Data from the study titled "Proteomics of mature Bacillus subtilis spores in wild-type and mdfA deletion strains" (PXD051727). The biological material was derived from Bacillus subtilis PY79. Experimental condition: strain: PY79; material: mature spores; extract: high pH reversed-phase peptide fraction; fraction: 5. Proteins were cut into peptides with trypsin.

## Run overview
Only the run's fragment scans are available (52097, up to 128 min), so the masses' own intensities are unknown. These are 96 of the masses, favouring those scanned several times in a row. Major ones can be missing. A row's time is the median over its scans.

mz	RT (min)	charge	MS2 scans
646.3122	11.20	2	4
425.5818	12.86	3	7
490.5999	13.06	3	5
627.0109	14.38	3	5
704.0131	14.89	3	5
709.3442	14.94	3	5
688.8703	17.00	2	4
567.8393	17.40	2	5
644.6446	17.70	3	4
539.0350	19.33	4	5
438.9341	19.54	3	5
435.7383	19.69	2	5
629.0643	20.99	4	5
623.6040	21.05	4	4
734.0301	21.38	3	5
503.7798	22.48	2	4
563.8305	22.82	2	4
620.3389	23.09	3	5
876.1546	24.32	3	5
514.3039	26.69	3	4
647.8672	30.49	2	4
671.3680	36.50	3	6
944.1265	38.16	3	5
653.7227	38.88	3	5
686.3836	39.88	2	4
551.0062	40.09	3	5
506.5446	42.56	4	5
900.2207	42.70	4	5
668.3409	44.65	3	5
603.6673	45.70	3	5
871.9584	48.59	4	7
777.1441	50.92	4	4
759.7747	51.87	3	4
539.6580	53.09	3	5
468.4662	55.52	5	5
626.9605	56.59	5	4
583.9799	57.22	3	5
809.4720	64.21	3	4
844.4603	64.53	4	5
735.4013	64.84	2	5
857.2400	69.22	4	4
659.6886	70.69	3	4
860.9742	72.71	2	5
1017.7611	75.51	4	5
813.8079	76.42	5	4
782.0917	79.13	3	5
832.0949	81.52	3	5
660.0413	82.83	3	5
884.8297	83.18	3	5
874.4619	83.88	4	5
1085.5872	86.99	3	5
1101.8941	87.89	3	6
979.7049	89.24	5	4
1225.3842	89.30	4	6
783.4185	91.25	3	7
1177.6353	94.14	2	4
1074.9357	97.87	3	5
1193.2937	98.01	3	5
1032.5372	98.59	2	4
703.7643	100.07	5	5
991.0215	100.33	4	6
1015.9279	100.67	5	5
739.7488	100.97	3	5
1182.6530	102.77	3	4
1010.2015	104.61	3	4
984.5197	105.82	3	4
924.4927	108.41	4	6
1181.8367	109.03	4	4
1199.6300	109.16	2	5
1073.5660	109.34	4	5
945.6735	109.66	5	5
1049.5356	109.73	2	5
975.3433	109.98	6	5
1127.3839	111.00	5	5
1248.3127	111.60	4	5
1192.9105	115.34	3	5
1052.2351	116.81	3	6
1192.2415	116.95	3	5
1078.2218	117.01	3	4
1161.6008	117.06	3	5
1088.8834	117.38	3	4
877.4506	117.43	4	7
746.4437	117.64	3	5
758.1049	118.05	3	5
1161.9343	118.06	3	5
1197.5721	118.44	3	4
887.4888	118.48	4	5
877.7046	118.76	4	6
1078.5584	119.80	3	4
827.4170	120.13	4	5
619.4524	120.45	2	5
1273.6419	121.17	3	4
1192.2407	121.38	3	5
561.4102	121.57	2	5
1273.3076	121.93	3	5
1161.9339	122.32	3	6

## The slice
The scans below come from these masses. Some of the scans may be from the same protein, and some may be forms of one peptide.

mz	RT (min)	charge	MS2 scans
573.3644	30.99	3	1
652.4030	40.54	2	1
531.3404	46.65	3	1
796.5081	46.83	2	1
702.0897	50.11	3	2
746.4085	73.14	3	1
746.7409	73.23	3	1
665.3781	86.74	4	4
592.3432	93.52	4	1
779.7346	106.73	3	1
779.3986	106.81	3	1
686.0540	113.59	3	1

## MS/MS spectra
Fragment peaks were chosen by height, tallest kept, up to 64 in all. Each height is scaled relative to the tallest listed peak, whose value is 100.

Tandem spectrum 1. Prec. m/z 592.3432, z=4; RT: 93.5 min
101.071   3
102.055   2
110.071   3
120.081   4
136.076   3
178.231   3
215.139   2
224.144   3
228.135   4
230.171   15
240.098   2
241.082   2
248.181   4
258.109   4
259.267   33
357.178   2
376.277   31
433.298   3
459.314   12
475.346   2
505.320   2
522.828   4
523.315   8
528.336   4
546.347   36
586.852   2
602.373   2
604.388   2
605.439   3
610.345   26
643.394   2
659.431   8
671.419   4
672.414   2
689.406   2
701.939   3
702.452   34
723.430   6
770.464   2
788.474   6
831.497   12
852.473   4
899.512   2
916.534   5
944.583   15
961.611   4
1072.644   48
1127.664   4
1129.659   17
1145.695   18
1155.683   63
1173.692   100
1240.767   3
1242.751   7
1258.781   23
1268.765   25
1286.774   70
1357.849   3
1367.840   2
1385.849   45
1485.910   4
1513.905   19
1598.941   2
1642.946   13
Ion assignments: 101.071 -> immonium Q, 102.055 -> immonium E, 215.139 -> int TI, 228.135 -> int VQ, 230.171 -> whole tag, 240.098 -> int QE-H2O, 258.109 -> int QE, 357.178 -> int VQE, 376.277 -> y1+, 459.314 -> y2-CH4SO+, 523.315 -> y2+, 546.347 -> y3-CH4SO+, 610.345 -> y3+, 659.431 -> y4-CH4SO+, 702.452 -> b2+, 723.430 -> y4+, 788.474 -> y5-CH4SO+, 831.497 -> b3+, 852.473 -> y5+, 916.534 -> y6-CH4SO+, 944.583 -> b4+, 1072.644 -> b5+, 1145.695 -> a6+, 1155.683 -> b6-H2O+, 1173.692 -> b6+, 1258.781 -> a7+, 1268.765 -> b7-H2O+, 1286.774 -> b7+, 1357.849 -> a8+, 1367.840 -> b8-H2O+, 1385.849 -> b8+, 1485.910 -> a9+, 1513.905 -> b9+, 1642.946 -> b10+
Best hit: [+229.1629]-K[+229.1629]DELQTIVQELSM[+15.9949]K[+229.1629] via the M+1 peak, probability 95%

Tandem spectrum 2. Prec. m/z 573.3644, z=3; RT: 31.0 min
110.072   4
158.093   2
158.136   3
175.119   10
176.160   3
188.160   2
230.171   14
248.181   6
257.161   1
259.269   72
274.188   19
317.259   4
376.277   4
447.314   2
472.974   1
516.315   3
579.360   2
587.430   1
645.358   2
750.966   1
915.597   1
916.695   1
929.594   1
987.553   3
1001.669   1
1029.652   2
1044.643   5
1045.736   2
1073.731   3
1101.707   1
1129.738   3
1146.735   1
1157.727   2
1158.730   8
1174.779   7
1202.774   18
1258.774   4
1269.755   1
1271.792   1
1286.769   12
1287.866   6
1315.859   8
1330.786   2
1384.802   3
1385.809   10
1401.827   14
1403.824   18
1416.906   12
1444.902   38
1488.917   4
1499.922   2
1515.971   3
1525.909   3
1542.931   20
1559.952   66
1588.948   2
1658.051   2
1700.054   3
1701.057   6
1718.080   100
Ion assignments: 158.093 -> y1-NH3+, 175.119 -> y1+, 230.171 -> whole tag, 257.161 -> y2-NH3+, 274.188 -> y2+, 516.315 -> y4+, 587.430 -> b1+, 645.358 -> y5+, 916.695 -> a2+, 1045.736 -> a3+, 1073.731 -> b3+, 1174.779 -> a4+, 1202.774 -> b4+, 1287.866 -> a5+, 1315.859 -> b5+, 1416.906 -> a6+, 1444.902 -> b6+, 1718.080 -> precursor+
Best hit: [+229.1629]-K[+229.1629]K[+229.1629]EEIEVR, probability 99%

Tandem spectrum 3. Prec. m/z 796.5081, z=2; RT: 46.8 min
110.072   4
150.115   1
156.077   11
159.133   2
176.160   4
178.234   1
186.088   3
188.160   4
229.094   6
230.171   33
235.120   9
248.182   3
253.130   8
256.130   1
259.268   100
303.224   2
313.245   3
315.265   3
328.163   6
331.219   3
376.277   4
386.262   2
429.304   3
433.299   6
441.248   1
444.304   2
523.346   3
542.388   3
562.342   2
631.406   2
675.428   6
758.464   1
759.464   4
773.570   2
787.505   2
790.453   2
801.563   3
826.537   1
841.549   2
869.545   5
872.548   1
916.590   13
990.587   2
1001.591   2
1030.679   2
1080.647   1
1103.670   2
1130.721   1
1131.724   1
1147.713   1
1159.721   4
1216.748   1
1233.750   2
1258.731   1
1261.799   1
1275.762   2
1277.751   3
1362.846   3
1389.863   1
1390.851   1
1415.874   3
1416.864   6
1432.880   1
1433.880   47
Ion assignments: 230.171 -> whole tag, 303.224 -> a1+, 331.219 -> b1+, 376.277 -> y1+, 433.299 -> y2+, 444.304 -> b2+, 562.342 -> y3+, 675.428 -> y4+, 773.570 -> a3+, 790.453 -> y5+, 801.563 -> b3+, 916.590 -> b4+, 1147.713 -> y6+
Best hit: [+229.1629]-TLK[+229.1629]DLEGK[+229.1629] via the M+1 peak, probability 90%

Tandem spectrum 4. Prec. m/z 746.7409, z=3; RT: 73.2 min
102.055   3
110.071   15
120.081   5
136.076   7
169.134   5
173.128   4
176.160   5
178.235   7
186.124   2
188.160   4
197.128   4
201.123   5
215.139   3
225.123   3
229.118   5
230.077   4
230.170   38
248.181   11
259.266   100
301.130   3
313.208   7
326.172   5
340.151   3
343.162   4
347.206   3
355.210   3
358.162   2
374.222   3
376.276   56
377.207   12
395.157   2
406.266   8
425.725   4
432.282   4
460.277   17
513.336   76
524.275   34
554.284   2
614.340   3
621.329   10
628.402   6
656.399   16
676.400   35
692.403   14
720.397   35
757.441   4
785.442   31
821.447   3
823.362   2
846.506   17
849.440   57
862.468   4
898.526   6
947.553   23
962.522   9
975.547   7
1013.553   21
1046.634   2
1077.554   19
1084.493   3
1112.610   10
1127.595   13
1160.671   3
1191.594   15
Ion assignments: 102.055 -> immonium E, 110.071 -> immonium H, 120.081 -> immonium F, 136.076 -> immonium Y, 169.134 -> int PV-CO, 173.128 -> int VT-CO, 197.128 -> int PV, 201.123 -> int VT, 229.118 -> int VE, 230.077 -> int DN, 230.170 -> whole tag, 301.130 -> int YH, 326.172 -> int PVE, 340.151 -> int ELD-H2O, 343.162 -> int LDN, 358.162 -> int ELD, 374.222 -> y4++, 376.276 -> y1+, 377.207 -> b1+, 460.277 -> b2-CH4SO+, 513.336 -> y2+, 524.275 -> b2+, 554.284 -> int PVELD, 621.329 -> b3+, 656.399 -> b4-CH4SO+, 676.400 -> y3+, 692.403 -> a4+, 720.397 -> b4+, 785.442 -> b5-CH4SO+, 821.447 -> a5+, 846.506 -> y5+, 849.440 -> b5+, 898.526 -> b6-CH4SO+, 947.553 -> y6+, 962.522 -> b6+, 1013.553 -> b7-CH4SO+, 1077.554 -> b7+, 1127.595 -> b8-CH4SO+, 1160.671 -> y8+, 1191.594 -> b8+
Best hit: [+229.1629]-M[+15.9949]FPVELDNVTVAYHK[+229.1629] via the M+1 peak, probability 99%

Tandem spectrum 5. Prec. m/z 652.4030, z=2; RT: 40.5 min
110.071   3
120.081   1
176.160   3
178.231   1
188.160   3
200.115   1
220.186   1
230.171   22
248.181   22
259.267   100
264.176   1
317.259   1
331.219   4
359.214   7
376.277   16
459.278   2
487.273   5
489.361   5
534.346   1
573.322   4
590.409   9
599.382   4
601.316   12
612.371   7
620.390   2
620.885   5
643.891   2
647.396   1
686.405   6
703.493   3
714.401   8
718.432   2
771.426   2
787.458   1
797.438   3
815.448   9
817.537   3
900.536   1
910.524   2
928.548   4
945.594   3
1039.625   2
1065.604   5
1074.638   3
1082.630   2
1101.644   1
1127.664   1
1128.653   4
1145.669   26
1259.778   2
Ion assignments: 230.171 -> whole tag, 331.219 -> a1+, 359.214 -> b1+, 376.277 -> y1+, 459.278 -> a2+, 487.273 -> b2+, 489.361 -> y2+, 573.322 -> a3+, 590.409 -> y3+, 601.316 -> b3+, 643.891 -> precursor-NH3++, 686.405 -> a4+, 703.493 -> y4+, 714.401 -> b4+, 787.458 -> a5+, 797.438 -> b5-H2O+, 815.448 -> b5+, 817.537 -> y5+, 910.524 -> b6-H2O+, 945.594 -> y6+
Best hit: [+229.1629]-EQNITIK[+229.1629], probability 99%

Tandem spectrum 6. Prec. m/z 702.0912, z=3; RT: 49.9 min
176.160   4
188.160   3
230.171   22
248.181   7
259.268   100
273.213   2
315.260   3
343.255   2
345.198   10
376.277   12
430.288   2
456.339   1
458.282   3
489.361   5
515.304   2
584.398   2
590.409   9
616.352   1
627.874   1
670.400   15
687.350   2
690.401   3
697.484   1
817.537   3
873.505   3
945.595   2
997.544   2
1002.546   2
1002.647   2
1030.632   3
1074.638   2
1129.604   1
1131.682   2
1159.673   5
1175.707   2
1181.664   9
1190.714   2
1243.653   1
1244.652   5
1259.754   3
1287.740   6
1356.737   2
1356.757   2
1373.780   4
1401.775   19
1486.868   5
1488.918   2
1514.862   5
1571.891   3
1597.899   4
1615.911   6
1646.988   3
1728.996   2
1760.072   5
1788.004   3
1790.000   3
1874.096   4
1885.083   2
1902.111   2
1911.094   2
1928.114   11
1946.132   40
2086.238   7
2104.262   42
Relative to scan 5, this peptide measures about 800.46 Da heavier. Shared peaks include that scan's y1+, y2+, y3+, y5+ and y6+. Shifted by that mass: that scan's b1+ to 1159.673 (b7+ here), b2+ to 1287.740 (b8+ here), b3+ to 1401.775 (b9+ here), b4+ to 1514.862 (b10+ here), b5+ to 1615.911 (b11+ here).
Ion assignments: 230.171 -> whole tag, 345.198 -> b1+, 376.277 -> y1+, 430.288 -> a2+, 458.282 -> b2+, 489.361 -> y2+, 515.304 -> b3+, 590.409 -> y3+, 616.352 -> b4+, 817.537 -> y5+, 945.595 -> y6+, 1030.632 -> b6+, 1074.638 -> y7+, 1131.682 -> a7+, 1159.673 -> b7+, 1287.740 -> b8+, 1373.780 -> a9+, 1401.775 -> b9+, 1486.868 -> a10+, 1488.918 -> y9+, 1514.862 -> b10+, 1597.899 -> b11-H2O+, 1615.911 -> b11+, 1646.988 -> y11+, 1728.996 -> b12+, 1760.072 -> y12+, 2104.262 -> precursor+
Best hit: [+229.1629]-DLGTGK[+229.1629]EQNITIK[+229.1629], probability 99%

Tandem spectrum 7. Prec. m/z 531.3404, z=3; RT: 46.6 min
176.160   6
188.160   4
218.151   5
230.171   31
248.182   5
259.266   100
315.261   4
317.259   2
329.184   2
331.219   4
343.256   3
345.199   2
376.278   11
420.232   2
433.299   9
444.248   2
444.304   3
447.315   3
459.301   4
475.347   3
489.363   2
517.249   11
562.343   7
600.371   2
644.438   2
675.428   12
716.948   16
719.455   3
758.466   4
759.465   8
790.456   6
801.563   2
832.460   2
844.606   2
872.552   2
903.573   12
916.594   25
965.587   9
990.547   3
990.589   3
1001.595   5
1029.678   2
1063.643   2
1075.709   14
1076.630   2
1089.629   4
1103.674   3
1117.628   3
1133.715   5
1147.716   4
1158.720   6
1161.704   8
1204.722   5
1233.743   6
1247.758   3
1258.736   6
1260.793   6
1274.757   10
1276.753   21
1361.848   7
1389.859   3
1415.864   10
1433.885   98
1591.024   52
Ion assignments: 230.171 -> whole tag, 331.219 -> b1+, 376.278 -> y1+, 433.299 -> y2+, 444.304 -> b2+, 562.343 -> y3+, 675.428 -> y4+, 790.456 -> y5+, 801.563 -> b3+, 916.594 -> b4+, 1029.678 -> b5+, 1147.716 -> y6+, 1158.720 -> b6+, 1260.793 -> y7+
Best hit: [+229.1629]-TLK[+229.1629]DLEGK[+229.1629] via the M+1 peak, probability 99%

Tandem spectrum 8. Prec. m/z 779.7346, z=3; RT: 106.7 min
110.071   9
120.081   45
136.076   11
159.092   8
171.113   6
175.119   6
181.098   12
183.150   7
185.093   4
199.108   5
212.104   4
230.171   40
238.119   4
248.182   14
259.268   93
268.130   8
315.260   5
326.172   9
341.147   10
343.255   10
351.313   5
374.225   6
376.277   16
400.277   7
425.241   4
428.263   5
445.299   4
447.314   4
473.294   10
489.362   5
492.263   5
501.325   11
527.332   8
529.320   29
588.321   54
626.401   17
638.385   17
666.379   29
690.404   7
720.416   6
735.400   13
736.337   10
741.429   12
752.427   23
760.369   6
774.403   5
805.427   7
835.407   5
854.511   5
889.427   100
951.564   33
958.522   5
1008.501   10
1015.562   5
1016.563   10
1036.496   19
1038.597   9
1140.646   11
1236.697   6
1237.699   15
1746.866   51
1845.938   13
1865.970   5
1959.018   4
Ion assignments: 120.081 -> immonium F, 159.092 -> immonium W, 175.119 -> y1+, 230.171 -> whole tag, 238.119 -> y4-NH3++, 326.172 -> int PLD, 374.225 -> b2+, 425.241 -> int PLDV, 428.263 -> y4-CH4SO+, 445.299 -> a3+, 473.294 -> b3+, 492.263 -> y4+, 527.332 -> y5-CH4SO+, 588.321 -> b4+, 626.401 -> y6-CH4SO+, 690.404 -> y6+, 741.429 -> y7-CH4SO+, 774.403 -> b5+, 805.427 -> y7+, 854.511 -> y8-CH4SO+, 889.427 -> b6+, 951.564 -> y9-CH4SO+, 1008.501 -> a7+, 1015.562 -> y9+, 1016.563 -> y9+ iso1, 1036.496 -> b7+, 1038.597 -> y10-CH4SO+, 1236.697 -> y12-CH4SO+, 1237.699 -> y12-CH4SO+ iso1
Best hit: [+229.1629]-GSVDWDFPTSPLDVVLM[+15.9949]GR via the M+1 peak, probability 99%

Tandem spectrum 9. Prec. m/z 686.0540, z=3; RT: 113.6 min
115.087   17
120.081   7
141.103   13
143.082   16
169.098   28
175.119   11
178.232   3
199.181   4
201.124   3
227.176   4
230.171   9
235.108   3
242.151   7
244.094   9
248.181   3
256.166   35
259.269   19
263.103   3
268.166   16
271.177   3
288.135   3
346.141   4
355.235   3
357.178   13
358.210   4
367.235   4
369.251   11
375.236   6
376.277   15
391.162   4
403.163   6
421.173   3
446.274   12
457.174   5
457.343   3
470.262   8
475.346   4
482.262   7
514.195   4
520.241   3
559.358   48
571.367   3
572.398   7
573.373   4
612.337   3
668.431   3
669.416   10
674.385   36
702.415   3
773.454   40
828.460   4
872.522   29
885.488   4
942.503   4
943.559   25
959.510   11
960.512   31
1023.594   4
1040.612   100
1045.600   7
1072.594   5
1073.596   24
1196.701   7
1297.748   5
Ion assignments: none made
Best hit: unassigned

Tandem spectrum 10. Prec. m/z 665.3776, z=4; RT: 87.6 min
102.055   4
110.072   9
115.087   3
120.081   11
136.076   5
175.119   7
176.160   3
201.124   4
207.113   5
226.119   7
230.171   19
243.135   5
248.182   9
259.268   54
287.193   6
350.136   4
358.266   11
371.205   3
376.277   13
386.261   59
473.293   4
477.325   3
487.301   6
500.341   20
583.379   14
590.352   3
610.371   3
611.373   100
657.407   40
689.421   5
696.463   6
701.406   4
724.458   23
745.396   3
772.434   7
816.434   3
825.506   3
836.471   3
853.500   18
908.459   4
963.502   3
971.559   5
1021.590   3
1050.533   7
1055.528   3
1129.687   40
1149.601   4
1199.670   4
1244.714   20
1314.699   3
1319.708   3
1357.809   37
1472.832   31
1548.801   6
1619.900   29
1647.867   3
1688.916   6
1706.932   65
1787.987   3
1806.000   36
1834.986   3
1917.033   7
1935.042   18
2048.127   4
Ion assignments: 102.055 -> immonium E, 120.081 -> immonium F, 175.119 -> y1+, 226.119 -> int PQ, 230.171 -> whole tag, 243.135 -> int IE, 287.193 -> b1+, 350.136 -> int SFD, 358.266 -> a2+, 371.205 -> y3-NH3+, 386.261 -> b2+, 473.293 -> int DK[+229.1629], 487.301 -> y4+, 583.379 -> a4+, 611.373 -> b4+, 657.407 -> y6+, 696.463 -> a5+, 701.406 -> int DIDK[+229.1629], 724.458 -> b5+, 772.434 -> y7+, 825.506 -> a6+, 836.471 -> b6-NH3+, 853.500 -> b6+, 1021.590 -> b8-H2O+, 1129.687 -> y8+, 1244.714 -> y9+, 1357.809 -> y10+, 1472.832 -> y11+, 1619.900 -> y12+, 1688.916 -> y13-H2O+, 1706.932 -> y13+, 1787.987 -> y14-H2O+, 1806.000 -> y14+, 1917.033 -> y15-H2O+, 1935.042 -> y15+, 2048.127 -> y16+
Best hit: [+229.1629]-GVPQIEVSFDIDK[+229.1629]N[+0.9840]GIVNVR, probability 99%

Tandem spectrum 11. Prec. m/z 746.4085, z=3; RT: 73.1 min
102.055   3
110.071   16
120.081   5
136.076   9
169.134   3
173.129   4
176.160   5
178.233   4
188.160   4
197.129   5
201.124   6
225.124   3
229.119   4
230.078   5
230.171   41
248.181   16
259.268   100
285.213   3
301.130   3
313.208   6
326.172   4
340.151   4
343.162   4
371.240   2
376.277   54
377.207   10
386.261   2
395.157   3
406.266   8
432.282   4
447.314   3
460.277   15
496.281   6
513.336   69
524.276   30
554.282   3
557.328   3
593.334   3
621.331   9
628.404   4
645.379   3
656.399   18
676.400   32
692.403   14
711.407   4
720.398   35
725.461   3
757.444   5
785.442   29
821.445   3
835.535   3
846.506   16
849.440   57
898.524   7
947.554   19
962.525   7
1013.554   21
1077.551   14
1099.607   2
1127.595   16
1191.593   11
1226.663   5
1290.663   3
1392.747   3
Ion assignments: 102.055 -> immonium E, 110.071 -> immonium H, 120.081 -> immonium F, 136.076 -> immonium Y, 169.134 -> int PV-CO, 173.129 -> int VT-CO, 197.129 -> int PV, 201.124 -> int VT, 229.119 -> int VE, 230.078 -> int DN, 230.171 -> whole tag, 301.130 -> int YH, 326.172 -> int PVE, 343.162 -> int LDN, 376.277 -> y1+, 377.207 -> b1+, 460.277 -> b2-CH4SO+, 496.281 -> a2+, 513.336 -> y2+, 524.276 -> b2+, 554.282 -> int PVELD, 557.328 -> b3-CH4SO+, 593.334 -> a3+, 621.331 -> b3+, 656.399 -> b4-CH4SO+, 676.400 -> y3+, 692.403 -> a4+, 720.398 -> b4+, 785.442 -> b5-CH4SO+, 821.445 -> a5+, 846.506 -> y5+, 849.440 -> b5+, 898.524 -> b6-CH4SO+, 947.554 -> y6+, 962.525 -> b6+, 1013.554 -> b7-CH4SO+, 1077.551 -> b7+, 1127.595 -> b8-CH4SO+, 1191.593 -> b8+, 1226.663 -> b9-CH4SO+, 1290.663 -> b9+
Best hit: [+229.1629]-M[+15.9949]FPVELDNVTVAYHK[+229.1629], probability 99%

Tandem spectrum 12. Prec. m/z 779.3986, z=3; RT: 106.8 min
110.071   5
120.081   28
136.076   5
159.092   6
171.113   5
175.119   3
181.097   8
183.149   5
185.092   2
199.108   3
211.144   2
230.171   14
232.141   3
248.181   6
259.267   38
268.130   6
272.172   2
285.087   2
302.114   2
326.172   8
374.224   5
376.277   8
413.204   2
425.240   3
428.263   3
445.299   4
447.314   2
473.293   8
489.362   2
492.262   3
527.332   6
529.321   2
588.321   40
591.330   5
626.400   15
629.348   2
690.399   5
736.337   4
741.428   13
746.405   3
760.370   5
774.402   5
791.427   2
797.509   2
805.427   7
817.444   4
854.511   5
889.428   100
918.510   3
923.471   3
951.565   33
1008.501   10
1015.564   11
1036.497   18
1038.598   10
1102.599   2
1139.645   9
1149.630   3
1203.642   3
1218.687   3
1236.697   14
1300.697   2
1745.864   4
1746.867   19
Ion assignments: 120.081 -> immonium F, 159.092 -> immonium W, 171.113 -> int PT-CO, 175.119 -> y1+, 181.097 -> int PT-H2O, 183.149 -> int PL-CO, 185.092 -> int SP, 199.108 -> int PT, 211.144 -> int PL, 230.171 -> whole tag, 232.141 -> y2+, 302.114 -> int DW, 326.172 -> int PLD, 374.224 -> b2+, 413.204 -> int SPLD, 425.240 -> int PLDV, 428.263 -> y4-CH4SO+, 445.299 -> a3+, 473.293 -> b3+, 492.262 -> y4+, 527.332 -> y5-CH4SO+, 588.321 -> b4+, 591.330 -> y5+, 626.400 -> y6-CH4SO+, 690.399 -> y6+, 741.428 -> y7-CH4SO+, 746.405 -> a5+, 774.402 -> b5+, 805.427 -> y7+, 854.511 -> y8-CH4SO+, 889.428 -> b6+, 918.510 -> y8+, 951.565 -> y9-CH4SO+, 1008.501 -> a7+, 1015.564 -> y9+, 1036.497 -> b7+, 1038.598 -> y10-CH4SO+, 1102.599 -> y10+, 1139.645 -> y11-CH4SO+, 1203.642 -> y11+, 1236.697 -> y12-CH4SO+, 1300.697 -> y12+, 1745.864 -> b14+
Best hit: [+229.1629]-GSVDWDFPTSPLDVVLM[+15.9949]GR, probability 99%

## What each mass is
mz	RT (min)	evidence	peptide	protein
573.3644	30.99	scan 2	[+229.1629]-K[+229.1629]K[+229.1629]EEIEVR	dnaK
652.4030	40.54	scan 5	[+229.1629]-EQNITIK[+229.1629]	dnaK
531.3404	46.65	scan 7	[+229.1629]-TLK[+229.1629]DLEGK[+229.1629] via the M+1 peak	dnaK
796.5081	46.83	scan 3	[+229.1629]-TLK[+229.1629]DLEGK[+229.1629] via the M+1 peak	dnaK
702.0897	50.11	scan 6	[+229.1629]-DLGTGK[+229.1629]EQNITIK[+229.1629]	dnaK
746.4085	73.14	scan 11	[+229.1629]-M[+15.9949]FPVELDNVTVAYHK[+229.1629]	mntB
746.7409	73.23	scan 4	[+229.1629]-M[+15.9949]FPVELDNVTVAYHK[+229.1629] via the M+1 peak	mntB
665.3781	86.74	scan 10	[+229.1629]-GVPQIEVSFDIDK[+229.1629]N[+0.9840]GIVNVR	dnaK
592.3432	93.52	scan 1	[+229.1629]-K[+229.1629]DELQTIVQELSM[+15.9949]K[+229.1629] via the M+1 peak	dnaK
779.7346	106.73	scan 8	[+229.1629]-GSVDWDFPTSPLDVVLM[+15.9949]GR via the M+1 peak	mntB
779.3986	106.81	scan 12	[+229.1629]-GSVDWDFPTSPLDVVLM[+15.9949]GR	mntB
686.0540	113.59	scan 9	not assigned	-

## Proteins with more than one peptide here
- Scans 1, 2, 3, 5, 6, 7 and 10: 6 peptides of Chaperone protein DnaK (dnaK, P17820). These scans cover residues 438-457, 460-472, 499-506, 519-526 and 558-571 of its 611 residues.
- Scans 4, 8, 11 and 12: 2 peptides of Manganese transport system ATP-binding protein MntB (mntB, O34338). These scans cover residues 1-15 and 81-99 of its 250 residues.